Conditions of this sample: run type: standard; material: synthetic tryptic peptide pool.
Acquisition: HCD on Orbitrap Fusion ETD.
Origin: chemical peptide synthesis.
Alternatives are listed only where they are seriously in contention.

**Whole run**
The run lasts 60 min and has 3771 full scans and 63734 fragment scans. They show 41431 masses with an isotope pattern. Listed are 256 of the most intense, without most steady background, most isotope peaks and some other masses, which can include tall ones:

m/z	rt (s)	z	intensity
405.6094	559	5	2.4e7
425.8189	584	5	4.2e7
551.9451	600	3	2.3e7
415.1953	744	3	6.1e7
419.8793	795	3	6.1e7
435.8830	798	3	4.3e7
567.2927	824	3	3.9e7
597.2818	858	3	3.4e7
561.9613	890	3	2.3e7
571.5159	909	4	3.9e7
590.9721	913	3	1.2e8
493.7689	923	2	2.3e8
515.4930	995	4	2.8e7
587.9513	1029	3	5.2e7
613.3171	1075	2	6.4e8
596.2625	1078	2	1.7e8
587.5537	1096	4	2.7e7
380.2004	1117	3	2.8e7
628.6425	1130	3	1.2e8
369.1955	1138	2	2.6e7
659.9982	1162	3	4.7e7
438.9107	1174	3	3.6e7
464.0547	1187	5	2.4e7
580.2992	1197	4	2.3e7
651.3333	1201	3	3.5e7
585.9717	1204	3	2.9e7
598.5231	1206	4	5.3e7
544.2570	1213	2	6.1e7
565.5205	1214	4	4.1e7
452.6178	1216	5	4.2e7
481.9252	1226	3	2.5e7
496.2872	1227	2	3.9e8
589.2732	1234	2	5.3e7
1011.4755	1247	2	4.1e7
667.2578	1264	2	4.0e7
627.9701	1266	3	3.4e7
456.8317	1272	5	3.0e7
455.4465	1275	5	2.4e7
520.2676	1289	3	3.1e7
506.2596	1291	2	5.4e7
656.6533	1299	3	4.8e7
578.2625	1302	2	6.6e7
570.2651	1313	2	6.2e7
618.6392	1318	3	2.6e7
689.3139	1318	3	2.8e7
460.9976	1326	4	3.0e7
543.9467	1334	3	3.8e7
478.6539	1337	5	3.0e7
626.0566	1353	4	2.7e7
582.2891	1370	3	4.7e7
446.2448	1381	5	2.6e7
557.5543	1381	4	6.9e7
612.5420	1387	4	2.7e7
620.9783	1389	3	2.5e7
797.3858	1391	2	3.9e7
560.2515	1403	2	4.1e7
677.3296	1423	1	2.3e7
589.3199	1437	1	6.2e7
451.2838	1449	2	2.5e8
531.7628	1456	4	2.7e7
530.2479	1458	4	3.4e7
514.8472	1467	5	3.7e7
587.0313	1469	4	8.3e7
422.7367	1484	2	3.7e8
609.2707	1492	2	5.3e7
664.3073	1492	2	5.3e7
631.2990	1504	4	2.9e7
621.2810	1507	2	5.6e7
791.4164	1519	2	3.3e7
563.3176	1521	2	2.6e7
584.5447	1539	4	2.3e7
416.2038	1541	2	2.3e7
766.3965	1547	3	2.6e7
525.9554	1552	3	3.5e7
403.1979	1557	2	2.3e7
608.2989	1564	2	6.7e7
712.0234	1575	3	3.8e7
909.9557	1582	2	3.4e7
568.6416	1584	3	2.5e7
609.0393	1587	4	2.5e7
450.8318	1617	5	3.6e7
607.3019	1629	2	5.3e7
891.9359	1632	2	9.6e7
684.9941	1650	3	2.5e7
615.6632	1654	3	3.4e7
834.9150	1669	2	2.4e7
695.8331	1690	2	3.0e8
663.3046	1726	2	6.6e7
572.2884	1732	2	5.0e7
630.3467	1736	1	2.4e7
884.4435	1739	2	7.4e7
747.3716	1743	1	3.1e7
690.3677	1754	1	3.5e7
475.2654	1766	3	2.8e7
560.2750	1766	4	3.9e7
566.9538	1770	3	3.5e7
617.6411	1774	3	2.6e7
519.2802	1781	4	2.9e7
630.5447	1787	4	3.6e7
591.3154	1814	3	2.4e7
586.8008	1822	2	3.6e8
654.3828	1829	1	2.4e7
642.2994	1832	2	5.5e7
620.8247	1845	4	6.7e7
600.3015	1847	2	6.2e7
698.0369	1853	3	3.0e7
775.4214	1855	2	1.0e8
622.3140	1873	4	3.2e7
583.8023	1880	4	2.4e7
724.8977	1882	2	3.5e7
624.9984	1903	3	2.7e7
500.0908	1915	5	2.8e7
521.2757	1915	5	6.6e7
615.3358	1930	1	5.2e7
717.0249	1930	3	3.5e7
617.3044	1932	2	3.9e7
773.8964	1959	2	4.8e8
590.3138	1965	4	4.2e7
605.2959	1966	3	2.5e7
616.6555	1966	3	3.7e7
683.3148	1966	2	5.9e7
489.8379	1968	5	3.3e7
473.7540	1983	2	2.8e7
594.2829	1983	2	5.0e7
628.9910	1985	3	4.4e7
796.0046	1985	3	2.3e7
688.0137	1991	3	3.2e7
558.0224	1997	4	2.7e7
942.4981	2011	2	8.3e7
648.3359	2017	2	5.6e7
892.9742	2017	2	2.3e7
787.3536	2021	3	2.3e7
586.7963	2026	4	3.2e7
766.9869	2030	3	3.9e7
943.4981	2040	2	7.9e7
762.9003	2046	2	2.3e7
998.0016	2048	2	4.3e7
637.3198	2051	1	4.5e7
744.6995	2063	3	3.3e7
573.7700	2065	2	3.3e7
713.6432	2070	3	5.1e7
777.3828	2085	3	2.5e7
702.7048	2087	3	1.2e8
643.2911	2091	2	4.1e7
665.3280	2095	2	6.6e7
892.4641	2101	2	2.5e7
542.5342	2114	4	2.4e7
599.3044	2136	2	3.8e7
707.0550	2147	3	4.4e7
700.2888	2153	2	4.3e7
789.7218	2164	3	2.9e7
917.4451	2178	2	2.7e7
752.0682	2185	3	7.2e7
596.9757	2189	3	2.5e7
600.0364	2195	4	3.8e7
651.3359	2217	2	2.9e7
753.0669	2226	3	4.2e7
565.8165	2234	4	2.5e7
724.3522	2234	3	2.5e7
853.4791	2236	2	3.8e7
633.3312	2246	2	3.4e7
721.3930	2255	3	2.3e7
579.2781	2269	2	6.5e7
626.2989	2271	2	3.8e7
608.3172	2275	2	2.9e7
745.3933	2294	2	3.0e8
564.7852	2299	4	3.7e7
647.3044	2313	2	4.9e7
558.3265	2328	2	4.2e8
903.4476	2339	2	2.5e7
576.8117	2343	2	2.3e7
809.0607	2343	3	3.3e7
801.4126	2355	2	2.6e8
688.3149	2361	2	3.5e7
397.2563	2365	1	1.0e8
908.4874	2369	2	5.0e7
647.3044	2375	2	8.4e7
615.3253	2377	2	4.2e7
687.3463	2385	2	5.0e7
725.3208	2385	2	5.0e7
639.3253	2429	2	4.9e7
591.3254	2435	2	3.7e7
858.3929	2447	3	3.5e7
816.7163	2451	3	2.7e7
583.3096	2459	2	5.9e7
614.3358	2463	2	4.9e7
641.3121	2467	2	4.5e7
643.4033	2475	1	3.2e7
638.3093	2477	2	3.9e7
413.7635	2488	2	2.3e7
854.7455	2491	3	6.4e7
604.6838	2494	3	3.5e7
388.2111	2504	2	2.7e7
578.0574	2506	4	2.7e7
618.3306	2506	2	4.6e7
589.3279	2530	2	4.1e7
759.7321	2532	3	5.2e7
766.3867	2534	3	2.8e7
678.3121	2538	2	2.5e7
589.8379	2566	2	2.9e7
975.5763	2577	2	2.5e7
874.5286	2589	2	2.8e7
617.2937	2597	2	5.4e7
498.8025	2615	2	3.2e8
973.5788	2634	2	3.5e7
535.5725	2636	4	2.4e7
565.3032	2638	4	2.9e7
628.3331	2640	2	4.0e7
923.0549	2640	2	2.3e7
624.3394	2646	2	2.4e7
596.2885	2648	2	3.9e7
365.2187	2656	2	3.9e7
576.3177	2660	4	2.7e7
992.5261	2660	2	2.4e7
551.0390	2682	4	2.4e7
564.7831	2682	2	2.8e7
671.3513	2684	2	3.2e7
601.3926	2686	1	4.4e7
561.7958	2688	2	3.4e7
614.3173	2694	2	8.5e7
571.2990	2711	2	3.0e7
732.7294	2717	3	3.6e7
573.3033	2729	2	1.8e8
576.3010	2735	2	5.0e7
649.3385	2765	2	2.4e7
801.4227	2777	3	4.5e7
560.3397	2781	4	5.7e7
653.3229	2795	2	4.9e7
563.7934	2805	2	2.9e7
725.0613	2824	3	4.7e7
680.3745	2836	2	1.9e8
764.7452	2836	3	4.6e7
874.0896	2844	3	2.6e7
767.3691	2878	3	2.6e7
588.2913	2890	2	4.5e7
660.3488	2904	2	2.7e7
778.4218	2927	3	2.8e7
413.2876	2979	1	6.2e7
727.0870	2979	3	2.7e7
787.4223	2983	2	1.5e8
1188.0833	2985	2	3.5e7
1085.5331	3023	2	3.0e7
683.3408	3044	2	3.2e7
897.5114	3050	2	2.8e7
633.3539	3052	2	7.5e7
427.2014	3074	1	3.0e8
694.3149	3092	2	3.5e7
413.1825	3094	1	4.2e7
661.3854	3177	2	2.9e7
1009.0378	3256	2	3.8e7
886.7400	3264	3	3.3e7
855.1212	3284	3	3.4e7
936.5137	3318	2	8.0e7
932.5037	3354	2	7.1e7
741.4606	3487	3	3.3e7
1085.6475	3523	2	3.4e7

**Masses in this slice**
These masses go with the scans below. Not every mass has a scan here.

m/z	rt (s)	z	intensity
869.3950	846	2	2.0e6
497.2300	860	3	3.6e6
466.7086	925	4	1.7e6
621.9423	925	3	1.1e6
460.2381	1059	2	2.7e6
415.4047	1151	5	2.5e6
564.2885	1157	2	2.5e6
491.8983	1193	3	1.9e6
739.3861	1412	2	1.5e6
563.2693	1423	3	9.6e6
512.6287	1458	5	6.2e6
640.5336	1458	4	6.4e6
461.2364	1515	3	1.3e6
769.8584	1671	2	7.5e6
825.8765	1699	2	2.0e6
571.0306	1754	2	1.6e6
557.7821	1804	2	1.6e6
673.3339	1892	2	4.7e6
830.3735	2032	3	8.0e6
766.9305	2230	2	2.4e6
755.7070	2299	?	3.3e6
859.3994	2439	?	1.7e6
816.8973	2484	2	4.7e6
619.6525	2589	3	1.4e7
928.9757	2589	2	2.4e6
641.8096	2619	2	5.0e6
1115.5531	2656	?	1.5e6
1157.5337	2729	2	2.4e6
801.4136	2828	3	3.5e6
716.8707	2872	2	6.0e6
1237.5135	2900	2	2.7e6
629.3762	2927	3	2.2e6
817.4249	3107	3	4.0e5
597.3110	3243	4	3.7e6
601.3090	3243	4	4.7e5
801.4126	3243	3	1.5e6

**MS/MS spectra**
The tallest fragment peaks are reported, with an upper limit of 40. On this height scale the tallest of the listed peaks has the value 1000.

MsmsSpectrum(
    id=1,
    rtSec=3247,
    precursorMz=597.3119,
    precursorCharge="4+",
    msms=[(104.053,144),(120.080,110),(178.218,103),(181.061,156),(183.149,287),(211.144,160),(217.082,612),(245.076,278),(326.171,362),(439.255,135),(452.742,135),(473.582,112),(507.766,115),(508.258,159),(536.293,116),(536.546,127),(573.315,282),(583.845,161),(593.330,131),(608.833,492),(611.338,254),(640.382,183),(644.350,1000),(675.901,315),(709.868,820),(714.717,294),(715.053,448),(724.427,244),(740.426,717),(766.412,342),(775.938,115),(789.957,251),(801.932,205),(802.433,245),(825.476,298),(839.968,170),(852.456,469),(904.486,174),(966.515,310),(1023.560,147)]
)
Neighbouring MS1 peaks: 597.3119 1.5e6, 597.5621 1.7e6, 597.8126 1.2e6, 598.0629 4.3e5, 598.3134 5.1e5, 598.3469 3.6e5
Top hit: DEPLDITALMAAIQHGHEAVVR (0.90)
What each peak is: 904.486 [y8]; 452.742 [y8++]; 608.833 [y11++]; 644.350 [y12++]; 709.868 [y13++]; 473.582 [y13+++]; 766.412 [y14++]; 801.932 [y15++]; 852.456 [y16++]; 966.515 [y18++]; 714.717 [y20+++]; 536.293 [y20++++]; 245.076 [b2]; 507.766 [y9-H2O++]; 508.258 [y9-NH3++]; 217.082 [a2]; 183.149 [int. PL-CO]; 211.144 [int. PL]; 326.171 [int. PLD]; 439.255 [int. PLDI]; 611.338 [int. PLDITA]; 104.053 [immonium M]; 536.546 [y20++++ iso1]; 715.053 [y20+++ iso1]; 802.433 [y15++ iso1]

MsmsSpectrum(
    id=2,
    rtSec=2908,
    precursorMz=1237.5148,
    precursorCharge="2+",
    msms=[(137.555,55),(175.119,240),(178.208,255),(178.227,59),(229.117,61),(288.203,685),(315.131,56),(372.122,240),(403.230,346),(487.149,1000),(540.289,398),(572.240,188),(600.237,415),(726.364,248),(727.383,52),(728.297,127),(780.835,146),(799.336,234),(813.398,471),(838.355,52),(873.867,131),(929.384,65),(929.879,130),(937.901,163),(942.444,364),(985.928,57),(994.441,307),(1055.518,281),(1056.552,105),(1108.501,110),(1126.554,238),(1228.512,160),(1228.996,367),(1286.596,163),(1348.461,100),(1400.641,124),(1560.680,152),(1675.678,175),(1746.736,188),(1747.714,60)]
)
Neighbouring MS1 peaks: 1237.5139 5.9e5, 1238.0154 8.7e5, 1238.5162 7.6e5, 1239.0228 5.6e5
Top hit: C(+39.99)DLDLQADC(+57.02)NC(+57.02)ALESWHDIR (0.75)
What each peak is: 175.119 [y1]; 288.203 [y2]; 403.230 [y3]; 540.289 [y4]; 726.364 [y5]; 813.398 [y6]; 942.444 [y7]; 1055.518 [y8]; 1126.554 [y9]; 1286.596 [y10]; 1400.641 [y11]; 1560.680 [y12]; 780.835 [y12++]; 1675.678 [y13]; 838.355 [y13++]; 1746.736 [y14]; 873.867 [y14++]; 937.901 [y15++]; 994.441 [y16++]; 1108.501 [y18++]; 372.122 [b3]; 487.149 [b4]; 600.237 [b5]; 728.297 [b6]; 799.336 [b7]; 1348.461 [b11]; 929.384 [y15-NH3++]; 985.928 [y16-NH3++]; 572.240 [a5]; 1228.512 [parent-H2O++]; 1228.996 [parent-NH3++]; 229.117 [int. DL]; 315.131 [int. QAD]; 929.879 [y15-NH3++ iso1]; 1747.714 [y14 iso1]

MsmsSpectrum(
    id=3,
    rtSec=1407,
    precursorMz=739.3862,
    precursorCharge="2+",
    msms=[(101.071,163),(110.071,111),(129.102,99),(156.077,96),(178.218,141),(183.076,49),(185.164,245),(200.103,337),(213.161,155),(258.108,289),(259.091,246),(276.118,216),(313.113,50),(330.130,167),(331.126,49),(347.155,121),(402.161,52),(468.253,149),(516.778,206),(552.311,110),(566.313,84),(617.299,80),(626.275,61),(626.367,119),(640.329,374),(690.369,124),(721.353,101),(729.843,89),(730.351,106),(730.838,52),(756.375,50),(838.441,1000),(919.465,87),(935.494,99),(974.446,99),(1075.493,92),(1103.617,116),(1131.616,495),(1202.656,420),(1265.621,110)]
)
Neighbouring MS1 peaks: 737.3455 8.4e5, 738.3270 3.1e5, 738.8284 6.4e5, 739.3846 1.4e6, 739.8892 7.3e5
Top hit: VIEQRPDPPVAQE (0.99)
What each peak is: 276.118 [y2]; 347.155 [y3]; 640.329 [y6]; 1265.621 [y11]; 213.161 [b2]; 626.367 [b5]; 838.441 [b7]; 935.494 [b8]; 468.253 [b8++]; 516.778 [b9++]; 1131.616 [b10]; 566.313 [b10++]; 1202.656 [b11]; 258.108 [y2-H2O]; 259.091 [y2-NH3]; 330.130 [y3-NH3]; 185.164 [a2]; 1103.617 [a10]; 200.103 [int. AQ]; 101.071 [immonium Q]

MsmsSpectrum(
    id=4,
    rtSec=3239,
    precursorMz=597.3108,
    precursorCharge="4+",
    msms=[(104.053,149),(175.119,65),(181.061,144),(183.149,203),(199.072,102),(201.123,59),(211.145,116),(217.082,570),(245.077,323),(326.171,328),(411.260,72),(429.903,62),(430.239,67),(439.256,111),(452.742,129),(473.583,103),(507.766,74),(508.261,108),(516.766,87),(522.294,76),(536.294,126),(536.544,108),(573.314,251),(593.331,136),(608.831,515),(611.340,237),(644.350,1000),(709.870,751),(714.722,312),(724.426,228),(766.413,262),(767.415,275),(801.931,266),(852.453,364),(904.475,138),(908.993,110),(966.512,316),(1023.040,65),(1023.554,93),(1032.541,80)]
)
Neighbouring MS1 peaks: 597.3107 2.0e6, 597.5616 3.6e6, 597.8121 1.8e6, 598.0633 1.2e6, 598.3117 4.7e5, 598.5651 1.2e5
The same precursor as scan 1 and at about the same time. Shared peaks include that scan's y13++, y13+++, y14++, y15++, y16++, y18++, y20+++ and y20++++.
Top hit: DEPLDITALMAAIQHGHEAVVR (0.99)
What each peak is: 175.119 [y1]; 767.415 [y7]; 904.475 [y8]; 452.742 [y8++]; 1032.541 [y9]; 516.766 [y9++]; 608.831 [y11++]; 644.350 [y12++]; 429.903 [y12+++]; 709.870 [y13++]; 473.583 [y13+++]; 766.413 [y14++]; 801.931 [y15++]; 852.453 [y16++]; 908.993 [y17++]; 966.512 [y18++]; 714.722 [y20+++]; 536.294 [y20++++]; 245.077 [b2]; 507.766 [y9-H2O++]; 508.261 [y9-NH3++]; 217.082 [a2]; 183.149 [int. PL-CO]; 211.145 [int. PL]; 326.171 [int. PLD]; 439.256 [int. PLDI]; 611.340 [int. PLDITA]; 104.053 [immonium M]; 430.239 [y12+++ iso1]; 536.544 [y20++++ iso1]

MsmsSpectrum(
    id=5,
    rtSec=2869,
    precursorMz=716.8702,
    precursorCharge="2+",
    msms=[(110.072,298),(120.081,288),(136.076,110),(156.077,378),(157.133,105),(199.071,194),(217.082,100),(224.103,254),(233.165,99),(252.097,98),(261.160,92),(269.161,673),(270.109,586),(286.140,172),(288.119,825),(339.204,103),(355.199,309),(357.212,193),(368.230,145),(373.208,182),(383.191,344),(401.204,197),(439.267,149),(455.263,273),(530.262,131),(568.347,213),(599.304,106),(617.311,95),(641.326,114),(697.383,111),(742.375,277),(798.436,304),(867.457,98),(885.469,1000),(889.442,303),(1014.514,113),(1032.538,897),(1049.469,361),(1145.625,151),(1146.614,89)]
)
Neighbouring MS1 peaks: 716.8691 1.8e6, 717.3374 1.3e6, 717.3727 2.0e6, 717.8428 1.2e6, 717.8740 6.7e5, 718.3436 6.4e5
Top hit: ESALFSTELSVLH (0.99)
What each peak is: 156.077 [y1]; 269.161 [y2]; 368.230 [y3]; 455.263 [y4]; 568.347 [y5]; 697.383 [y6]; 798.436 [y7]; 885.469 [y8]; 1032.538 [y9]; 1145.625 [y10]; 217.082 [b2]; 288.119 [b3]; 401.204 [b4]; 867.457 [y8-H2O]; 199.071 [b2-H2O]; 270.109 [b3-H2O]; 383.191 [b4-H2O]; 530.262 [b5-H2O]; 373.208 [a4]; 233.165 [int. LF-CO]; 261.160 [int. LF]; 110.072 [immonium H]; 120.081 [immonium F]; 1146.614 [y10 iso1]

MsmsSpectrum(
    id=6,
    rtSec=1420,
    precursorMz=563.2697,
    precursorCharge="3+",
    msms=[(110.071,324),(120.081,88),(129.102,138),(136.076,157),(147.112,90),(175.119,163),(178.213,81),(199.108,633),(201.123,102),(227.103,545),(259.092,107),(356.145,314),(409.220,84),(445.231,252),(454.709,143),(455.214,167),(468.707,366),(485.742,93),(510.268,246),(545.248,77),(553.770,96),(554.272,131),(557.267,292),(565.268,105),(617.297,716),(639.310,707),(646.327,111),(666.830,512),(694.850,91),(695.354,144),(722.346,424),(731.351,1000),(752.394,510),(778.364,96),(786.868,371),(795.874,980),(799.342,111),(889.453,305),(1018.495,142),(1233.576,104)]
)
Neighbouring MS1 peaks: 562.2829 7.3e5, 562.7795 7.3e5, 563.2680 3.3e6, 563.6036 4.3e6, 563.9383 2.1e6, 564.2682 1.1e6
Top hit: PEEVSQEHIETAYR (0.99)
What each peak is: 175.119 [y1]; 409.220 [y3]; 510.268 [y4]; 639.310 [y5]; 752.394 [y6]; 889.453 [y7]; 445.231 [y7++]; 1018.495 [y8]; 1233.576 [y10]; 617.297 [y10++]; 666.830 [y11++]; 731.351 [y12++]; 795.874 [y13++]; 227.103 [b2]; 356.145 [b3]; 455.214 [b4]; 799.342 [b7]; 468.707 [b8++]; 565.268 [y9-NH3++]; 722.346 [y12-H2O++]; 786.868 [y13-H2O++]; 199.108 [a2]; 557.267 [parent-H2O+++]; 259.092 [int. EE]; 110.071 [immonium H]; 136.076 [immonium Y]

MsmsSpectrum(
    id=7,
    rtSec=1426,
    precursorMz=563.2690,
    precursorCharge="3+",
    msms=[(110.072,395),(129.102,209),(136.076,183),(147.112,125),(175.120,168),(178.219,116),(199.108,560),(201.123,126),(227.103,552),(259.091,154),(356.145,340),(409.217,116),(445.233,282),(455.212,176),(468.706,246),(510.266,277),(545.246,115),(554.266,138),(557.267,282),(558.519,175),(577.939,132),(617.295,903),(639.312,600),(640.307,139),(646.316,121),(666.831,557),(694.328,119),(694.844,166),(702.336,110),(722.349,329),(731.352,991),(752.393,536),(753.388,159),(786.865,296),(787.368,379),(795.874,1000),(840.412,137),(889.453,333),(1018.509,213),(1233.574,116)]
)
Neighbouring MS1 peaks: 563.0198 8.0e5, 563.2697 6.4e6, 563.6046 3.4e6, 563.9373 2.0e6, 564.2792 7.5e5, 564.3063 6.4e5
Same precursor as scan 6 and at about the same time. The peaks in common include that scan's y7, y7++, y8, y10, y10++, y11++, y12++ and y13++.
Top hit: PEEVSQEHIETAYR (0.99)
What each peak is: 175.120 [y1]; 409.217 [y3]; 510.266 [y4]; 639.312 [y5]; 752.393 [y6]; 889.453 [y7]; 445.233 [y7++]; 1018.509 [y8]; 1233.574 [y10]; 617.295 [y10++]; 666.831 [y11++]; 731.352 [y12++]; 795.874 [y13++]; 227.103 [b2]; 356.145 [b3]; 455.212 [b4]; 468.706 [b8++]; 722.349 [y12-H2O++]; 786.865 [y13-H2O++]; 787.368 [y13-NH3++]; 199.108 [a2]; 557.267 [parent-H2O+++]; 259.091 [int. EE]; 110.072 [immonium H]; 136.076 [immonium Y]; 640.307 [y5 iso1]; 753.388 [y6 iso1]

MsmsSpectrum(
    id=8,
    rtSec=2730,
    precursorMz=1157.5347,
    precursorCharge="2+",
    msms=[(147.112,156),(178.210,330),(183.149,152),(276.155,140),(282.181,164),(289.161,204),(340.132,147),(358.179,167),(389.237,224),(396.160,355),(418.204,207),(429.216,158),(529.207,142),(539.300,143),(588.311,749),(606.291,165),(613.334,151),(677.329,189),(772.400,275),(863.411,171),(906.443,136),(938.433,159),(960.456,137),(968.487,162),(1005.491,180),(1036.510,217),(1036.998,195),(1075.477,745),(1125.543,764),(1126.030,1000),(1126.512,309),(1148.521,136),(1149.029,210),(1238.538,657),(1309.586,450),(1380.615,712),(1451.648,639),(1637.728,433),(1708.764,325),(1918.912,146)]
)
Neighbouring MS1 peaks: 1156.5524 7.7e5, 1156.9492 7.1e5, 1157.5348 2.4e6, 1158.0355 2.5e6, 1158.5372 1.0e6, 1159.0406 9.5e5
Top hit: TFM(+15.99)PIAWAAAYGNNSDGIENR (0.99)
What each peak is: 289.161 [y2]; 418.204 [y3]; 588.311 [y5]; 1075.477 [y10]; 1238.538 [y11]; 1309.586 [y12]; 1380.615 [y13]; 1451.648 [y14]; 1637.728 [y15]; 1708.764 [y16]; 1918.912 [y18]; 396.160 [b3]; 606.291 [b5]; 677.329 [b6]; 863.411 [b7]; 1005.491 [b9]; 429.216 [b4-CH4SO]; 613.334 [b6-CH4SO]; 1125.543 [parent-CH4SO++]; 1148.521 [parent-H2O++]; 1149.029 [parent-NH3++]; 282.181 [int. PIA]; 358.179 [int. M(+15.99)PI]; 539.300 [int. PIAWA]; 1126.030 [parent-CH4SO++ iso1]

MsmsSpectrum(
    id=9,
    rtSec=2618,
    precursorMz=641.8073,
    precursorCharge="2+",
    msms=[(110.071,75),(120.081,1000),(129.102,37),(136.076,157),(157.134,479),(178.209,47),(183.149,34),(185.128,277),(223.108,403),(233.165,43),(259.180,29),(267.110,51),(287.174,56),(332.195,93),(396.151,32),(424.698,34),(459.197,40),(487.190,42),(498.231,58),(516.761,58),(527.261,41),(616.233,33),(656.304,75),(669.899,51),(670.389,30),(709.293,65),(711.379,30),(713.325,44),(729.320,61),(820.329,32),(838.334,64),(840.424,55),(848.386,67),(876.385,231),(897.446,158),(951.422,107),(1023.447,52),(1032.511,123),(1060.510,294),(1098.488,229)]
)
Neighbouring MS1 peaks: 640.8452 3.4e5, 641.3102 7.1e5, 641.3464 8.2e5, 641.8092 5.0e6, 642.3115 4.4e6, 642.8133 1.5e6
Top hit: ALFLEHEGYFG (0.99)
What each peak is: 223.108 [y2]; 709.293 [y6]; 838.334 [y7]; 951.422 [y8]; 1098.488 [y9]; 185.128 [b2]; 332.195 [b3]; 711.379 [b6]; 840.424 [b7]; 897.446 [b8]; 1060.510 [b9]; 820.329 [y7-H2O]; 157.134 [a2]; 1032.511 [a9]; 267.110 [int. EH]; 396.151 [int. EHE]; 487.190 [int. HEGY]; 527.261 [int. FLEH]; 110.071 [immonium H]; 120.081 [immonium F]; 136.076 [immonium Y]

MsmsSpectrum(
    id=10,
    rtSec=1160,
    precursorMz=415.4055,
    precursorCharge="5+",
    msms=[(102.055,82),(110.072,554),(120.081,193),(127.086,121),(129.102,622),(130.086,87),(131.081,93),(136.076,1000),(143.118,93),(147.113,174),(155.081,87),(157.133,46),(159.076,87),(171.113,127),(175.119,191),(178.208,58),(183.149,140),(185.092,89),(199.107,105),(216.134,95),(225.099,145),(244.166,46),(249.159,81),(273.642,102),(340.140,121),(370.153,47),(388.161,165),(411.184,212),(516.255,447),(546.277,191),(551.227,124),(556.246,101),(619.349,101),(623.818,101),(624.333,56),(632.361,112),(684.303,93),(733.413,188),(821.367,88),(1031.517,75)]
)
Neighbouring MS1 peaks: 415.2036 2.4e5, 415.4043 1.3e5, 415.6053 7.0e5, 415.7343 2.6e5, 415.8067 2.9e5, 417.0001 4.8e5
Top hit: HSYYYISKPIHQHEDR (0.99)
What each peak is: 175.119 [y1]; 556.246 [y4]; 684.303 [y5]; 821.367 [y6]; 411.184 [y6++]; 1031.517 [y8]; 516.255 [y8++]; 623.818 [y10++]; 225.099 [b2]; 388.161 [b3]; 551.227 [b4]; 370.153 [b3-H2O]; 216.134 [int. SK]; 102.055 [immonium E]; 110.072 [immonium H]; 136.076 [immonium Y]

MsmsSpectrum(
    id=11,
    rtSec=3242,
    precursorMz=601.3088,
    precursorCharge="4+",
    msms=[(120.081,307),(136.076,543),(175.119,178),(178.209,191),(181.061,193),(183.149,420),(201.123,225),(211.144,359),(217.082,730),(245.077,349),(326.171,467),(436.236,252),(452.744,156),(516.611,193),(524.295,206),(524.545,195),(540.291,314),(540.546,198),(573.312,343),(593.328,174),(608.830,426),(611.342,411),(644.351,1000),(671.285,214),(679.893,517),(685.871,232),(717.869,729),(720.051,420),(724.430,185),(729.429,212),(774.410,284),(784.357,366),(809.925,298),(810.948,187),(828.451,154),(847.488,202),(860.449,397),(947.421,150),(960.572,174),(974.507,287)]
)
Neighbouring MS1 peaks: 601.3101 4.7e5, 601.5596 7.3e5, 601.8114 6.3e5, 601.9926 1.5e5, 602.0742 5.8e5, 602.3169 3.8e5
Relative to scan 1, this peptide measures about 15.99 Da heavier. Shared peaks include scan 1's b2, y8++, y11++ and y12++. Moved by the same mass, divided by the ion's charge: scan 1's y13++ to 717.869, y14++ to 774.410, y15++ to 809.925, y16++ to 860.449, y18++ to 974.507.
Top hit: DEPLDITALM(+15.99)AAIQHGHEAVVR (0.99)
What each peak is: 175.119 [y1]; 452.744 [y8++]; 573.312 [y10++]; 608.830 [y11++]; 644.351 [y12++]; 717.869 [y13++]; 774.410 [y14++]; 516.611 [y14+++]; 809.925 [y15++]; 540.291 [y15+++]; 860.449 [y16++]; 974.507 [y18++]; 720.051 [y20+++]; 245.077 [b2]; 685.871 [y13-CH4SO++]; 828.451 [y16-CH4SO++]; 217.082 [a2]; 183.149 [int. PL-CO]; 211.144 [int. PL]; 326.171 [int. PLD]; 436.236 [int. IQHG]; 611.342 [int. PLDITA]

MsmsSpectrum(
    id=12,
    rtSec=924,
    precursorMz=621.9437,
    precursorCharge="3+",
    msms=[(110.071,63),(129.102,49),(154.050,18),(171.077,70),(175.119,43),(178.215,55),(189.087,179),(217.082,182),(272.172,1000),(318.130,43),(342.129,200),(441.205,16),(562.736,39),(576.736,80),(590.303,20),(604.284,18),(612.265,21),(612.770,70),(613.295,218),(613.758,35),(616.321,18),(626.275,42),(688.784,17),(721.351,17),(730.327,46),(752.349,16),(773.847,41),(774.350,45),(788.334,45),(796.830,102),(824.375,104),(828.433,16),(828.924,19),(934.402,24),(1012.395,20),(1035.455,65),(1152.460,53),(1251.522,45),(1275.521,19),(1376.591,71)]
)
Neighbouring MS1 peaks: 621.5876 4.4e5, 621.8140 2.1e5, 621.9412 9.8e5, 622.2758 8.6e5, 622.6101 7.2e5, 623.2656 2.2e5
Top hit: SETSTDEHQHVPEDPR (0.90)
What each peak is: 175.119 [y1]; 272.172 [y2]; 613.295 [y5]; 730.327 [y12++]; 773.847 [y13++]; 824.375 [y14++]; 217.082 [b2]; 318.130 [b3]; 1152.460 [b10]; 576.736 [b10++]; 1251.522 [b11]; 626.275 [b11++]; 796.830 [b14++]; 189.087 [a2]; 342.129 [int. PED]; 441.205 [int. VPED]; 110.071 [immonium H]; 774.350 [y13++ iso1]

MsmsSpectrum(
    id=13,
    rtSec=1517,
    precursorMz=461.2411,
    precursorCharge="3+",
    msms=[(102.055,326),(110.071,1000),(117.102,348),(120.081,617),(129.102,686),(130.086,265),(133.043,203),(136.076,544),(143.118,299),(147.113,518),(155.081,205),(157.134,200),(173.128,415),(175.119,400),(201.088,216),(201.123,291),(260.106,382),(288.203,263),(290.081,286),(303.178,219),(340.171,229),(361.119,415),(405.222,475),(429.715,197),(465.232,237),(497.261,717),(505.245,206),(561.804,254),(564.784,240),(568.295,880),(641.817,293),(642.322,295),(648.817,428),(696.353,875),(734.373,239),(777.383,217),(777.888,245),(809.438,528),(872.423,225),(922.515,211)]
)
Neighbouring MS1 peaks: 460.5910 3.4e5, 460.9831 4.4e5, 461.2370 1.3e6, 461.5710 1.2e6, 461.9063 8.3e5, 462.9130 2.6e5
Top hit: VC(+57.02)EALLQAGHAGR (0.99)
What each peak is: 175.119 [y1]; 303.178 [y3]; 497.261 [y5]; 568.295 [y6]; 696.353 [y7]; 809.438 [y8]; 405.222 [y8++]; 922.515 [y9]; 561.804 [y11++]; 641.817 [y12++]; 260.106 [b2]; 340.171 [y7-NH3++]; 201.088 [int. EA]; 290.081 [int. C(+57.02)E]; 361.119 [int. C(+57.02)EA]; 102.055 [immonium E]; 110.071 [immonium H]; 133.043 [immonium C(cam)]; 642.322 [y12++ iso1]

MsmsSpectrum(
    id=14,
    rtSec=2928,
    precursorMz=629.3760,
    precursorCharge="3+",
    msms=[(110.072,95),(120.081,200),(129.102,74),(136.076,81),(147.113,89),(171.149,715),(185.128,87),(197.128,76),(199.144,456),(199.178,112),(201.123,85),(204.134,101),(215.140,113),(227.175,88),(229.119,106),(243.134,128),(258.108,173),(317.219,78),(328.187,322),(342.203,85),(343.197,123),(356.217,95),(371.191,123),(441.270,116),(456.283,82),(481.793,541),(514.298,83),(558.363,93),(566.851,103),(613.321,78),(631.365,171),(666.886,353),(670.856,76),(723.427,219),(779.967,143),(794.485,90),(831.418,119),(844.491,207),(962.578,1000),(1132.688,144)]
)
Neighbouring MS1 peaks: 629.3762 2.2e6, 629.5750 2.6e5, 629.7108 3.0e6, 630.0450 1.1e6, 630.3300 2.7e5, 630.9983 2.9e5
Top hit: VVELLAEGIPAHVIQLGK (0.99)
What each peak is: 147.113 [y1]; 204.134 [y2]; 317.219 [y3]; 558.363 [y5]; 794.485 [y7]; 962.578 [y9]; 481.793 [y9++]; 1132.688 [y11]; 566.851 [y11++]; 631.365 [y12++]; 666.886 [y13++]; 723.427 [y14++]; 779.967 [y15++]; 844.491 [y16++]; 199.144 [b2]; 328.187 [b3]; 441.270 [b4]; 129.102 [y1-H2O]; 171.149 [a2]; 185.128 [int. LA]; 199.178 [int. LL-CO]; 201.123 [int. VE-CO]; 215.140 [int. EL-CO]; 227.175 [int. LL]; 229.119 [int. VE]; 243.134 [int. EL]; 258.108 [int. AEG]; 342.203 [int. VEL]; 356.217 [int. ELL]; 371.191 [int. LAEG]; 110.072 [immonium H]

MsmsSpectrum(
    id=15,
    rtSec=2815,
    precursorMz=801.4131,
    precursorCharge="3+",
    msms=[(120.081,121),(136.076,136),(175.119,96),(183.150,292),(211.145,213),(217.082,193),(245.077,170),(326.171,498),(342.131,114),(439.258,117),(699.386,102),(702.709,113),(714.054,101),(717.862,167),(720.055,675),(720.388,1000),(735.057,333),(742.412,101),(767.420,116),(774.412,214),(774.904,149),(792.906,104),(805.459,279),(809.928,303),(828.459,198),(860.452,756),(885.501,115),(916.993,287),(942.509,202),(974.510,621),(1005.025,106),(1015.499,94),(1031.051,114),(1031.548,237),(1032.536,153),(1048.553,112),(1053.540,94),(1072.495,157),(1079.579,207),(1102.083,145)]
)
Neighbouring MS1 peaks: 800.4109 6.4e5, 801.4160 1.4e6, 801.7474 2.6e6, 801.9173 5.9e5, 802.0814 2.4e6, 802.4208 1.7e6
Same neutral mass as scan 11, in a different charge state, but 7 min earlier. Recurring here: that scan's b2, y1, y13++, y14++, y15++, y16++, y18++ and y20+++.
Top hit: DEPLDITALM(+15.99)AAIQHGHEAVVR (0.99)
What each peak is: 175.119 [y1]; 767.420 [y7]; 1032.536 [y9]; 717.862 [y13++]; 774.412 [y14++]; 809.928 [y15++]; 860.452 [y16++]; 916.993 [y17++]; 974.510 [y18++]; 1031.051 [y19++]; 1079.579 [y20++]; 720.055 [y20+++]; 245.077 [b2]; 342.131 [b3]; 1015.499 [b19++]; 742.412 [y14-CH4SO++]; 828.459 [y16-CH4SO++]; 942.509 [y18-CH4SO++]; 217.082 [a2]; 326.171 [int. PLD]; 439.258 [int. PLDI]; 720.388 [y20+++ iso1]; 774.904 [y14++ iso1]; 1031.548 [y19++ iso1]

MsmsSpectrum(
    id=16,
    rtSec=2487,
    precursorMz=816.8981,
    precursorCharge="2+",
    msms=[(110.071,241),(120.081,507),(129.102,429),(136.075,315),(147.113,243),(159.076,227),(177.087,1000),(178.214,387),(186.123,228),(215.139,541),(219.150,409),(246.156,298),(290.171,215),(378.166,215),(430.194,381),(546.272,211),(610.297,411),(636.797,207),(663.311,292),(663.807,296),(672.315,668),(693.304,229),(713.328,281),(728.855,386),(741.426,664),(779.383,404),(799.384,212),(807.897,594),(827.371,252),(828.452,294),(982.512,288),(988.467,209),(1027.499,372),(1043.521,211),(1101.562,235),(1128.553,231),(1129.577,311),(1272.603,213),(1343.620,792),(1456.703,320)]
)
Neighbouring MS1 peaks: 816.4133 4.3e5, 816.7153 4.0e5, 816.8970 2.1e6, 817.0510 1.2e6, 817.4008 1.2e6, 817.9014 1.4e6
Top hit: GKEDPWNSITSGALTG (0.99)
What each peak is: 177.087 [y2]; 290.171 [y3]; 186.123 [b2]; 430.194 [b4]; 713.328 [b6]; 827.371 [b7]; 1027.499 [b9]; 1272.603 [b12]; 636.797 [b12++]; 1343.620 [b13]; 672.315 [b13++]; 1456.703 [b14]; 728.855 [b14++]; 779.383 [b15++]; 159.076 [y2-H2O]; 663.311 [b13-H2O++]; 663.807 [b13-NH3++]; 799.384 [a7]; 807.897 [parent-H2O++]; 215.139 [int. IT]

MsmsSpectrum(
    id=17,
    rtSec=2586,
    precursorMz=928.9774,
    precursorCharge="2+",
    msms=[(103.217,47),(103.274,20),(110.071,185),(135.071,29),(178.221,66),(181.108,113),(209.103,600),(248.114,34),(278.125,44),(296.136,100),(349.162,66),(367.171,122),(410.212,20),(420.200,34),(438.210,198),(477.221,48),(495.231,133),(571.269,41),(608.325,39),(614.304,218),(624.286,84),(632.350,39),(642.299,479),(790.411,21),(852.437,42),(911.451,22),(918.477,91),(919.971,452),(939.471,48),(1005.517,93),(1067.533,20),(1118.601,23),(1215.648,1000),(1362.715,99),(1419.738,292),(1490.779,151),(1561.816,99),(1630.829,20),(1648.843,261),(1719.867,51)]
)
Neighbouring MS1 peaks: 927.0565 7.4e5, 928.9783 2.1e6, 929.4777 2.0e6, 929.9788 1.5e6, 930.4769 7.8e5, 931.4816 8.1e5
Top hit: HASAAGFPLSGAASWTLGR (0.99)
What each peak is: 632.350 [y5]; 790.411 [y7]; 918.477 [y9]; 1005.517 [y10]; 1118.601 [y11]; 1215.648 [y12]; 608.325 [y12++]; 1362.715 [y13]; 1419.738 [y14]; 1490.779 [y15]; 1561.816 [y16]; 1648.843 [y17]; 1719.867 [y18]; 209.103 [b2]; 296.136 [b3]; 367.171 [b4]; 438.210 [b5]; 495.231 [b6]; 642.299 [b7]; 852.437 [b9]; 939.471 [b10]; 1067.533 [b12]; 1630.829 [y17-H2O]; 278.125 [b3-H2O]; 349.162 [b4-H2O]; 420.200 [b5-H2O]; 477.221 [b6-H2O]; 624.286 [b7-H2O]; 181.108 [a2]; 410.212 [a5]; 614.304 [a7]; 919.971 [parent-H2O++]; 110.071 [immonium H]

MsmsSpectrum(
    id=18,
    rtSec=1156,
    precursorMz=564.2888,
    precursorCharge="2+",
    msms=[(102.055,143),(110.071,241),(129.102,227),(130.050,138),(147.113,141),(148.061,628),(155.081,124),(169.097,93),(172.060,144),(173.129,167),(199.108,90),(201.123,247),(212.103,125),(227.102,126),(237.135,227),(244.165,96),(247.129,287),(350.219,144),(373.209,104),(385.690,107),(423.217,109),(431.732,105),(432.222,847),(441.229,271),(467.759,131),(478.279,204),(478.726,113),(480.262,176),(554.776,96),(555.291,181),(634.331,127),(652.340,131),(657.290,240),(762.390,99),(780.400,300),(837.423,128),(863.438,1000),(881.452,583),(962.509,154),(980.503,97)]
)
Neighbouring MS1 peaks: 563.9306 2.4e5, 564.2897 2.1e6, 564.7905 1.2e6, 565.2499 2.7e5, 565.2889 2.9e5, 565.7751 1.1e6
Top hit: VHIQSSQTVE (0.99)
What each peak is: 148.061 [y1]; 247.129 [y2]; 237.135 [b2]; 350.219 [b3]; 478.279 [b4]; 652.340 [b6]; 780.400 [b7]; 881.452 [b8]; 441.229 [b8++]; 130.050 [y1-H2O]; 634.331 [b6-H2O]; 762.390 [b7-H2O]; 863.438 [b8-H2O]; 432.222 [b8-H2O++]; 962.509 [b9-H2O]; 555.291 [parent-H2O++]; 173.129 [int. TV-CO]; 201.123 [int. TV]; 102.055 [immonium E]; 110.071 [immonium H]

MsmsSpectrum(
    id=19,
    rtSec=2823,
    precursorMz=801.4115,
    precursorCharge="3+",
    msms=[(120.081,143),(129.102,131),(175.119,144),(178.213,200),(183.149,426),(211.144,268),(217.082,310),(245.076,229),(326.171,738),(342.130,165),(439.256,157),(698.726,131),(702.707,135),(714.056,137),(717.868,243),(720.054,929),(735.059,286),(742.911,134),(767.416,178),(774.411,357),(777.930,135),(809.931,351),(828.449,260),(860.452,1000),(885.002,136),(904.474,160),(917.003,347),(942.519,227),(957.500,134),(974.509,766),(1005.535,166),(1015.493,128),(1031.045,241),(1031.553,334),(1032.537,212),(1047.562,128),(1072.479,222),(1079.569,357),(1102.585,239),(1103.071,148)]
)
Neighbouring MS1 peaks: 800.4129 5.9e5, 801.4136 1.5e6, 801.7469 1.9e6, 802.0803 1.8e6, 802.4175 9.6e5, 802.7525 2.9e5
Same precursor as scan 15 and at about the same time. The peaks in common include scan 15's y14++, y15++, y16++, y17++, y18++, y19++, y20++ and y20+++.
Top hit: DEPLDITALM(+15.99)AAIQHGHEAVVR (0.99)
What each peak is: 175.119 [y1]; 767.416 [y7]; 904.474 [y8]; 1032.537 [y9]; 717.868 [y13++]; 774.411 [y14++]; 809.931 [y15++]; 860.452 [y16++]; 917.003 [y17++]; 974.509 [y18++]; 1031.045 [y19++]; 1079.569 [y20++]; 720.054 [y20+++]; 245.076 [b2]; 342.130 [b3]; 1015.493 [b19++]; 777.930 [y15-CH4SO++]; 828.449 [y16-CH4SO++]; 885.002 [y17-CH4SO++]; 942.519 [y18-CH4SO++]; 217.082 [a2]; 183.149 [int. PL-CO]; 211.144 [int. PL]; 326.171 [int. PLD]; 439.256 [int. PLDI]; 1031.553 [y19++ iso1]

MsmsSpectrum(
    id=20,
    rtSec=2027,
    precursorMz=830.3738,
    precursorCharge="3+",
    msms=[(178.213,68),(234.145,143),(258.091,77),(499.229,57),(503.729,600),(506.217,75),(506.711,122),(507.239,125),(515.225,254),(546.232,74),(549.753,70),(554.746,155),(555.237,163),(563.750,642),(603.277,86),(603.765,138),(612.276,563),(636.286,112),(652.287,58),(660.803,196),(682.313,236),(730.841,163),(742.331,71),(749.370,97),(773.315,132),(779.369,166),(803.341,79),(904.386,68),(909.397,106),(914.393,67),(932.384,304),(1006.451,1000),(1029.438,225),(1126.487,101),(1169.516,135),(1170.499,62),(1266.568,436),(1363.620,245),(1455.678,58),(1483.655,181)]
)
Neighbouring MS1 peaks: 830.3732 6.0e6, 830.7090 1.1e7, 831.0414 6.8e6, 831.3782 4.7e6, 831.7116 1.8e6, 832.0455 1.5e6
Top hit: DSSGNWREPPPPYPC(+57.02)IETGDSK (0.99)
What each peak is: 234.145 [y2]; 507.239 [y5]; 636.286 [y6]; 749.370 [y7]; 909.397 [y8]; 1006.451 [y9]; 503.729 [y9++]; 1169.516 [y10]; 1266.568 [y11]; 1363.620 [y12]; 682.313 [y12++]; 730.841 [y13++]; 779.369 [y14++]; 803.341 [b7]; 932.384 [b8]; 1029.438 [b9]; 515.225 [b9++]; 1126.487 [b10]; 563.750 [b10++]; 612.276 [b11++]; 660.803 [b12++]; 1483.655 [b13]; 742.331 [b13++]; 506.217 [b9-H2O++]; 506.711 [b9-NH3++]; 554.746 [b10-H2O++]; 555.237 [b10-NH3++]; 603.765 [b11-NH3++]; 652.287 [b12-NH3++]; 904.386 [a8]; 1455.678 [a13]; 258.091 [int. PC(+57.02)]

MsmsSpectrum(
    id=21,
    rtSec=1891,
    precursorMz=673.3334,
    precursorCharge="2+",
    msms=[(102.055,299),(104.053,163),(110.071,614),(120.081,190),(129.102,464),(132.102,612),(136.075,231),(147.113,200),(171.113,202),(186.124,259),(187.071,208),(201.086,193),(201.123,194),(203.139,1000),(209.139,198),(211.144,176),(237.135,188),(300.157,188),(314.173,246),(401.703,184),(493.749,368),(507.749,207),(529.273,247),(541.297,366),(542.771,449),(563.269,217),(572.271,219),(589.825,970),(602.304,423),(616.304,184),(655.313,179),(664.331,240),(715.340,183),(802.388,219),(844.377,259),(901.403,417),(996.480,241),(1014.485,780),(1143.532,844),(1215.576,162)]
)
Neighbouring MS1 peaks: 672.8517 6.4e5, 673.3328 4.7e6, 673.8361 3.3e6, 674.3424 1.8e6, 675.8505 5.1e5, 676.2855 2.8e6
Top hit: GKGASQGEEGLEAL (0.99)
What each peak is: 132.102 [y1]; 203.139 [y2]; 186.124 [b2]; 529.273 [b6]; 715.340 [b8]; 844.377 [b9]; 901.403 [b10]; 1014.485 [b11]; 507.749 [b11++]; 1143.532 [b12]; 572.271 [b12++]; 314.173 [y3-H2O]; 996.480 [b11-H2O]; 563.269 [b12-H2O++]; 664.331 [parent-H2O++]; 171.113 [int. GL]; 187.071 [int. GE]; 201.086 [int. EA]; 300.157 [int. EGL]; 102.055 [immonium E]

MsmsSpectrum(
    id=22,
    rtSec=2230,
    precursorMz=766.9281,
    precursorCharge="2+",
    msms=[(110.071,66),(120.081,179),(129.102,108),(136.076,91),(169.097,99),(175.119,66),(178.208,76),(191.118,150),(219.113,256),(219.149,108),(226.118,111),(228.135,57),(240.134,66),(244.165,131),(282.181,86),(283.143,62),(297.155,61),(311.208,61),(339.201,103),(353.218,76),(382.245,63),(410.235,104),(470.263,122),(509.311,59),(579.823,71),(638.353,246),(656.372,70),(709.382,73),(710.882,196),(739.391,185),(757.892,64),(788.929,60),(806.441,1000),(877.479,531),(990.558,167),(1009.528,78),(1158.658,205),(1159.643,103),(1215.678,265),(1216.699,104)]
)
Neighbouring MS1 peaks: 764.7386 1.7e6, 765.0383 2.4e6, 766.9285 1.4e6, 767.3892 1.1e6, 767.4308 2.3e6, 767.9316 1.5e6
Top hit: AFVGPALAPAPAPEPK (0.99)
What each peak is: 244.165 [y2]; 470.263 [y4]; 638.353 [y6]; 709.382 [y7]; 806.441 [y8]; 877.479 [y9]; 990.558 [y10]; 1158.658 [y12]; 579.823 [y12++]; 1215.678 [y13]; 219.113 [b2]; 656.372 [b7]; 129.102 [y1-H2O]; 191.118 [a2]; 169.097 [int. PA]; 226.118 [int. GPA]; 240.134 [int. APA]; 282.181 [int. PAL]; 339.201 [int. GPAL]; 353.218 [int. PALA]; 120.081 [immonium F]; 1159.643 [y12 iso1]; 1216.699 [y13 iso1]

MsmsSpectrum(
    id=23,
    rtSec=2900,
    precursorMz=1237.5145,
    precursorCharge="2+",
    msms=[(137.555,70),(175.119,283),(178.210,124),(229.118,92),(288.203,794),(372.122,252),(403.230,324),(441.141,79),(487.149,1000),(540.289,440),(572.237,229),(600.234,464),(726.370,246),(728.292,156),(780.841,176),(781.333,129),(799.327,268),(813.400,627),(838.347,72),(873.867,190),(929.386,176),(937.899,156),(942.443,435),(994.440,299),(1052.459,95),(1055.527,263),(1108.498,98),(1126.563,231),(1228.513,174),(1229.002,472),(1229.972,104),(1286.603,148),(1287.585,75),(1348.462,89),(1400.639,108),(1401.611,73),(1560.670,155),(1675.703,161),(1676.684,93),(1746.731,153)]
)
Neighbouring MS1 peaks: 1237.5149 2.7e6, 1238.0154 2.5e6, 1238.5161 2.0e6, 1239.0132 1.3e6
Top hit: C(+39.99)DLDLQADC(+57.02)NC(+57.02)ALESWHDIR (0.75)
What each peak is: 175.119 [y1]; 288.203 [y2]; 403.230 [y3]; 540.289 [y4]; 726.370 [y5]; 813.400 [y6]; 942.443 [y7]; 1055.527 [y8]; 1126.563 [y9]; 1286.603 [y10]; 1400.639 [y11]; 1560.670 [y12]; 780.841 [y12++]; 1675.703 [y13]; 838.347 [y13++]; 1746.731 [y14]; 873.867 [y14++]; 937.899 [y15++]; 994.440 [y16++]; 1108.498 [y18++]; 372.122 [b3]; 487.149 [b4]; 600.234 [b5]; 728.292 [b6]; 799.327 [b7]; 1348.462 [b11]; 929.386 [y15-NH3++]; 572.237 [a5]; 1228.513 [parent-H2O++]; 1229.002 [parent-NH3++]; 229.118 [int. DL]; 781.333 [y12++ iso1]; 1676.684 [y13 iso1]

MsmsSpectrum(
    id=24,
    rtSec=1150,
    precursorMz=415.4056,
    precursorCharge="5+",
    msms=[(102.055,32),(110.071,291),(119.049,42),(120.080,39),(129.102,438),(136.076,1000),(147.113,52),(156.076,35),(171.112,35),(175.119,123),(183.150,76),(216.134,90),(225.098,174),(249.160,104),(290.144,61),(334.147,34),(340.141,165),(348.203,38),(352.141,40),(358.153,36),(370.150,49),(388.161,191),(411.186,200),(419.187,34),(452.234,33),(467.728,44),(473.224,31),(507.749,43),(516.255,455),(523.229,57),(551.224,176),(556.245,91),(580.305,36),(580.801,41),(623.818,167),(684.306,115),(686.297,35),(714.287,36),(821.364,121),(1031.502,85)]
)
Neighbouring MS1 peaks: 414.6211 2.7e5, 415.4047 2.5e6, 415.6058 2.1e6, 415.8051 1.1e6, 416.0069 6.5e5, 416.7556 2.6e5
The same precursor as scan 10 and at about the same time. Shared peaks include scan 10's y1, y4, y5, y6, y6++, y8, y8++ and y10++.
Top hit: HSYYYISKPIHQHEDR (0.99)
What each peak is: 175.119 [y1]; 290.144 [y2]; 419.187 [y3]; 556.245 [y4]; 684.306 [y5]; 821.364 [y6]; 411.186 [y6++]; 467.728 [y7++]; 1031.502 [y8]; 516.255 [y8++]; 580.305 [y9++]; 623.818 [y10++]; 225.098 [b2]; 388.161 [b3]; 551.224 [b4]; 714.287 [b5]; 334.147 [y5-NH3++]; 370.150 [b3-H2O]; 523.229 [a4]; 686.297 [a5]; 216.134 [int. SK]; 348.203 [int. PIH]; 102.055 [immonium E]; 110.071 [immonium H]; 136.076 [immonium Y]; 580.801 [y9++ iso1]

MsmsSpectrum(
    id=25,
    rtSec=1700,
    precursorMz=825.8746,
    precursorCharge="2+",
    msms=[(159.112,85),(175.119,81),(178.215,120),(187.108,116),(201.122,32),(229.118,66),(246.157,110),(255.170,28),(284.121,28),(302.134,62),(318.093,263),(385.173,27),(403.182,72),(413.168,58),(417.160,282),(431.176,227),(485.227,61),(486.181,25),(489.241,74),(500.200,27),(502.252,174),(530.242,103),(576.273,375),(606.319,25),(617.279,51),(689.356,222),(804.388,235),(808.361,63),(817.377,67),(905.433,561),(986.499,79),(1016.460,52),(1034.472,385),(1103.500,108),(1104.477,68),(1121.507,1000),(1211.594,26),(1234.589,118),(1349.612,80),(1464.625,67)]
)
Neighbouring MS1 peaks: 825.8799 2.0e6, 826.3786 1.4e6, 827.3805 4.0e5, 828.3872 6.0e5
Top hit: VSDDLSETDISNEAR (0.99)
What each peak is: 175.119 [y1]; 246.157 [y2]; 489.241 [y4]; 576.273 [y5]; 689.356 [y6]; 804.388 [y7]; 905.433 [y8]; 1034.472 [y9]; 1121.507 [y10]; 1234.589 [y11]; 1349.612 [y12]; 187.108 [b2]; 302.134 [b3]; 417.160 [b4]; 530.242 [b5]; 617.279 [b6]; 1016.460 [y9-H2O]; 1103.500 [y10-H2O]; 1104.477 [y10-NH3]; 284.121 [b3-H2O]; 159.112 [a2]; 502.252 [a5]; 201.122 [int. LS]; 229.118 [int. DL]; 318.093 [int. SDD]; 431.176 [int. SDDL]

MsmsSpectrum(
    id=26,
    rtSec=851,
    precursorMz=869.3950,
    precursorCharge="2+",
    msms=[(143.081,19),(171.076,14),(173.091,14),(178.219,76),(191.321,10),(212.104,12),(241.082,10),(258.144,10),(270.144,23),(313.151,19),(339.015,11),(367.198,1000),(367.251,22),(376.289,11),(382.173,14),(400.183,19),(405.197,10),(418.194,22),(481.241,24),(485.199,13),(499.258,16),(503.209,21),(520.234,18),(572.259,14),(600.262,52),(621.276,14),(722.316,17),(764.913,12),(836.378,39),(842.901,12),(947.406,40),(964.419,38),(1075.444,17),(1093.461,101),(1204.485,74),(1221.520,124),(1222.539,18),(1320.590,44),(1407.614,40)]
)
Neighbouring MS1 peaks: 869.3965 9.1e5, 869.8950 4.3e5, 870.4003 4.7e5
Top hit: AASTSVQEQNTTDEEK (0.99)
What each peak is: 405.197 [y3]; 621.276 [y5]; 722.316 [y6]; 964.419 [y8]; 1093.461 [y9]; 1221.520 [y10]; 1320.590 [y11]; 1407.614 [y12]; 143.081 [b2]; 418.194 [b5]; 258.144 [y2-H2O]; 947.406 [y8-NH3]; 1075.444 [y9-H2O]; 1204.485 [y10-NH3]; 212.104 [b3-H2O]; 313.151 [b4-H2O]; 400.183 [b5-H2O]; 499.258 [b6-H2O]; 1222.539 [y10 iso1]

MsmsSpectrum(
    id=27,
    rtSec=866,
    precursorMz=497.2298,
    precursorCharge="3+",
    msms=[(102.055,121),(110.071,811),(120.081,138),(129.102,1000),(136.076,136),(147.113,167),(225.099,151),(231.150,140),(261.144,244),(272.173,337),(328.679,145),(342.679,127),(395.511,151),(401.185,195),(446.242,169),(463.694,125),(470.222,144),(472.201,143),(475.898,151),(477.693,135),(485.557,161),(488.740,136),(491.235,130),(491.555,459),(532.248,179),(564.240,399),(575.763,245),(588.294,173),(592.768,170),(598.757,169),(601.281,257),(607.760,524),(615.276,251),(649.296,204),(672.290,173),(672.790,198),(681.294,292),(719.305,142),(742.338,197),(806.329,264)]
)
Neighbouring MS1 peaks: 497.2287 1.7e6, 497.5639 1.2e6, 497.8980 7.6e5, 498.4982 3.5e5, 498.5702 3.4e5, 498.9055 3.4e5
Top hit: KFSPSHSSM(+15.99)SHLE (0.99)
What each peak is: 261.144 [y2]; 719.305 [y6]; 806.329 [y7]; 472.201 [y8++]; 564.240 [y10++]; 607.760 [y11++]; 681.294 [y12++]; 342.679 [b6++]; 615.276 [b11++]; 742.338 [y7-CH4SO]; 532.248 [y10-CH4SO++]; 575.763 [y11-CH4SO++]; 598.757 [y11-H2O++]; 649.296 [y12-CH4SO++]; 672.290 [y12-H2O++]; 475.898 [parent-CH4SO+++]; 491.235 [parent-H2O+++]; 491.555 [parent-NH3+++]; 225.099 [int. SH]; 102.055 [immonium E]; 110.071 [immonium H]; 120.081 [immonium F]; 672.790 [y12-H2O++ iso1]

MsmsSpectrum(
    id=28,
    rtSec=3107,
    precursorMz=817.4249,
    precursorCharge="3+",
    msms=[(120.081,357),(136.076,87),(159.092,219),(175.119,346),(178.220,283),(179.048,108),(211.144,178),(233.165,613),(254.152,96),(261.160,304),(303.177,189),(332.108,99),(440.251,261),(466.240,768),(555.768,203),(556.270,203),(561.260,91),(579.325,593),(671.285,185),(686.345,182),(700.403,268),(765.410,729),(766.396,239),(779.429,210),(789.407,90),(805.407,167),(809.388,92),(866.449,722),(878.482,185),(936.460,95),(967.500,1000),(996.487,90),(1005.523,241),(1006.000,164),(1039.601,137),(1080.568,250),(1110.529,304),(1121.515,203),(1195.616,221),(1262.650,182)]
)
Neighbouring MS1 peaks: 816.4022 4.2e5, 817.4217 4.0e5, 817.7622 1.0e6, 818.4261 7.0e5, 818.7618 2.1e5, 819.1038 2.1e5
Top hit: FPIKDVPLETDDLTTWLYQR (0.99)
What each peak is: 175.119 [y1]; 303.177 [y2]; 466.240 [y3]; 579.325 [y4]; 765.410 [y5]; 866.449 [y6]; 967.500 [y7]; 1080.568 [y8]; 1195.616 [y9]; 700.403 [b6]; 211.144 [int. PI]; 332.108 [int. TDD]; 440.251 [int. KDVP]; 671.285 [int. PLETDD]; 120.081 [immonium F]; 136.076 [immonium Y]; 159.092 [immonium W]

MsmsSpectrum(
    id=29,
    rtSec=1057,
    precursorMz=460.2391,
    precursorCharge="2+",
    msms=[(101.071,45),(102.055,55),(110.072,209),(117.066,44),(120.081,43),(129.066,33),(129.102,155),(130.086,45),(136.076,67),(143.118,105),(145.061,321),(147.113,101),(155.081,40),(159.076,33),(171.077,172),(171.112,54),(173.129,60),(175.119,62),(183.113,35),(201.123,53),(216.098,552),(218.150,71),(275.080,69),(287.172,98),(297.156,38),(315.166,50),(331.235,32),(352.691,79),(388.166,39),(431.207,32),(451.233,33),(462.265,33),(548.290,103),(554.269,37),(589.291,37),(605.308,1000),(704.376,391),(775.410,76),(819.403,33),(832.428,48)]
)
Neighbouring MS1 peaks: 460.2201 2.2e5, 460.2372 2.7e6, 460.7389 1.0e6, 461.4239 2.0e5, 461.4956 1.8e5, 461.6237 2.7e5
Top hit: SGAVGGC(+57.02)LAK (0.99)
What each peak is: 147.113 [y1]; 218.150 [y2]; 331.235 [y3]; 548.290 [y5]; 605.308 [y6]; 704.376 [y7]; 352.691 [y7++]; 775.410 [y8]; 832.428 [y9]; 145.061 [b2]; 216.098 [b3]; 315.166 [b4]; 129.102 [y1-H2O]; 130.086 [y1-NH3]; 201.123 [y2-NH3]; 297.156 [b4-H2O]; 117.066 [a2]; 287.172 [a4]; 451.233 [parent-H2O++]; 101.071 [int. GA-CO]; 129.066 [int. GA]; 143.118 [int. AV-CO]; 171.112 [int. AV]; 275.080 [int. GGC(+57.02)]; 388.166 [int. GGC(+57.02)L]

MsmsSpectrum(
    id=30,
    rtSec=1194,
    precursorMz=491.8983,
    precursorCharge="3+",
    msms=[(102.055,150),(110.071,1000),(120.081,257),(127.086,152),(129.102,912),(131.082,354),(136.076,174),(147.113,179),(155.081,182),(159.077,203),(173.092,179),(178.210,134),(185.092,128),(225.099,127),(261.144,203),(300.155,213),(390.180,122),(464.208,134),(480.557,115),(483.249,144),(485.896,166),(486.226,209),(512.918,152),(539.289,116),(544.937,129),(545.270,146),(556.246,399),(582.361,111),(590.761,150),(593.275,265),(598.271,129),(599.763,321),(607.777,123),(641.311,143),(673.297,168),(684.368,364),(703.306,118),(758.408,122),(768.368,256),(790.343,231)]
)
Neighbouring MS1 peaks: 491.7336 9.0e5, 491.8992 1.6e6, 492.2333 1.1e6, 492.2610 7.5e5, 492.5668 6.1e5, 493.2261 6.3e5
Compared with scan 27, the neutral mass is about 15.99 Da lighter. Recurring here: that scan's y2. Moved by the same mass, divided by the ion's charge: that scan's y6 to 703.306, y7 to 790.343, y8++ to 464.208, y10++ to 556.246, y11++ to 599.763.
Top hit: KFSPSHSSMSHLE (0.99)
What each peak is: 261.144 [y2]; 703.306 [y6]; 790.343 [y7]; 464.208 [y8++]; 556.246 [y10++]; 599.763 [y11++]; 673.297 [y12++]; 598.271 [y5-H2O]; 590.761 [y11-H2O++]; 485.896 [parent-H2O+++]; 486.226 [parent-NH3+++]; 185.092 [int. SP]; 225.099 [int. SH]; 102.055 [immonium E]; 110.071 [immonium H]; 120.081 [immonium F]

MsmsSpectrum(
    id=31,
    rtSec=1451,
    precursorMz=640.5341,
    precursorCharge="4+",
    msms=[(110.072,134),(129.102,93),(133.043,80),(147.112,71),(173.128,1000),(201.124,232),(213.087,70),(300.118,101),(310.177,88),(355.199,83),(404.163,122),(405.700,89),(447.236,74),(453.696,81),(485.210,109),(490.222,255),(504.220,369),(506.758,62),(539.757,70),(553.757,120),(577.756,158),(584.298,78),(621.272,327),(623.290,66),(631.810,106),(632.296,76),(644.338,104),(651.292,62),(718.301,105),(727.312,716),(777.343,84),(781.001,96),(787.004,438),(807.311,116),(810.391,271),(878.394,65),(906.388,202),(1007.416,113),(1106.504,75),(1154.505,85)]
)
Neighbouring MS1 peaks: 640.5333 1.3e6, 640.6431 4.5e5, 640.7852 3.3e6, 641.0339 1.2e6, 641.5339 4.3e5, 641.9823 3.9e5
Top hit: SISDGHSWHVPDSPSC(+57.02)PEHHYK (0.90)
What each peak is: 147.112 [y1]; 310.177 [y2]; 447.236 [y3]; 584.298 [y4]; 810.391 [y6]; 405.700 [y6++]; 1154.505 [y9]; 577.756 [y9++]; 621.272 [y10++]; 727.312 [y12++]; 485.210 [y12+++]; 787.004 [y20+++]; 201.124 [b2]; 504.220 [b9++]; 1106.504 [b10]; 553.757 [b10++]; 129.102 [y1-H2O]; 718.301 [y12-H2O++]; 173.128 [a2]; 213.087 [int. PD]; 300.118 [int. PDS]; 404.163 [int. EHH]; 110.072 [immonium H]; 133.043 [immonium C(cam)]

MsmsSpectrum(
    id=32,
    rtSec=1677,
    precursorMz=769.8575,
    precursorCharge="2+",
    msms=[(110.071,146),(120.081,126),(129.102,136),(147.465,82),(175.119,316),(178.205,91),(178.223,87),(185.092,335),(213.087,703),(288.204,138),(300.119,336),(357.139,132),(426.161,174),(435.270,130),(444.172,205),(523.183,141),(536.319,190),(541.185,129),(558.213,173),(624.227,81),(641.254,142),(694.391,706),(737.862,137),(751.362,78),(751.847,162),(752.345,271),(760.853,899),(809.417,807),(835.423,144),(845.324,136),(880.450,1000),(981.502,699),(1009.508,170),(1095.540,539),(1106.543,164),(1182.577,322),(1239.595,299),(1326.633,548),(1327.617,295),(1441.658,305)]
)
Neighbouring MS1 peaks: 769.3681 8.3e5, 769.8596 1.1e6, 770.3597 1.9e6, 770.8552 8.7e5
Top hit: PDSGSNTADSATFIR (0.99)
What each peak is: 175.119 [y1]; 288.204 [y2]; 435.270 [y3]; 536.319 [y4]; 694.391 [y6]; 809.417 [y7]; 880.450 [y8]; 981.502 [y9]; 1095.540 [y10]; 1182.577 [y11]; 1239.595 [y12]; 1326.633 [y13]; 1441.658 [y14]; 213.087 [b2]; 300.119 [b3]; 357.139 [b4]; 444.172 [b5]; 558.213 [b6]; 845.324 [b9]; 426.161 [b5-H2O]; 541.185 [b6-NH3]; 641.254 [b7-H2O]; 185.092 [a2]; 760.853 [parent-H2O++]; 120.081 [immonium F]; 1327.617 [y13 iso1]

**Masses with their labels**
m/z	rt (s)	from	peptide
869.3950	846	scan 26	AASTSVQEQNTTDEEK
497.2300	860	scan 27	KFSPSHSSM(+15.99)SHLE
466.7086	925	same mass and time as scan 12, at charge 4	SETSTDEHQHVPEDPR
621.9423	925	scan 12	SETSTDEHQHVPEDPR
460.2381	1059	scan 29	SGAVGGC(+57.02)LAK
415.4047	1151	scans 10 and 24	HSYYYISKPIHQHEDR
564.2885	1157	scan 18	VHIQSSQTVE
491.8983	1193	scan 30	KFSPSHSSMSHLE
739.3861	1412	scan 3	VIEQRPDPPVAQE
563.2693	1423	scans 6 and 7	PEEVSQEHIETAYR
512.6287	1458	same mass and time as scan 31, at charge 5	SISDGHSWHVPDSPSC(+57.02)PEHHYK
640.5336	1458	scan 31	SISDGHSWHVPDSPSC(+57.02)PEHHYK
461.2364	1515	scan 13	VC(+57.02)EALLQAGHAGR
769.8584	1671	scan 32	PDSGSNTADSATFIR
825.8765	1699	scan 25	VSDDLSETDISNEAR
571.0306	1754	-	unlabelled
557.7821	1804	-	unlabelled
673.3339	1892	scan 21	GKGASQGEEGLEAL
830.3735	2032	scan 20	DSSGNWREPPPPYPC(+57.02)IETGDSK
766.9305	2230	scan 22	AFVGPALAPAPAPEPK
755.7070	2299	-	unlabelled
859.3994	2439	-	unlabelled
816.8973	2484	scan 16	GKEDPWNSITSGALTG
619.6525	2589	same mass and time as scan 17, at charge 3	HASAAGFPLSGAASWTLGR
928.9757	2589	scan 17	HASAAGFPLSGAASWTLGR
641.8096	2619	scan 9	ALFLEHEGYFG
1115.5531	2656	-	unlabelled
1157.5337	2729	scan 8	TFM(+15.99)PIAWAAAYGNNSDGIENR
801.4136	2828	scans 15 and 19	DEPLDITALM(+15.99)AAIQHGHEAVVR
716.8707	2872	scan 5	ESALFSTELSVLH
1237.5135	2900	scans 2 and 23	C(+39.99)DLDLQADC(+57.02)NC(+57.02)ALESWHDIR (uncertain)
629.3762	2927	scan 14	VVELLAEGIPAHVIQLGK
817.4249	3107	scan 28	FPIKDVPLETDDLTTWLYQR
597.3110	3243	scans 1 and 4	DEPLDITALMAAIQHGHEAVVR
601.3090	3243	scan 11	DEPLDITALM(+15.99)AAIQHGHEAVVR
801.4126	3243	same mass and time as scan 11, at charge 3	DEPLDITALM(+15.99)AAIQHGHEAVVR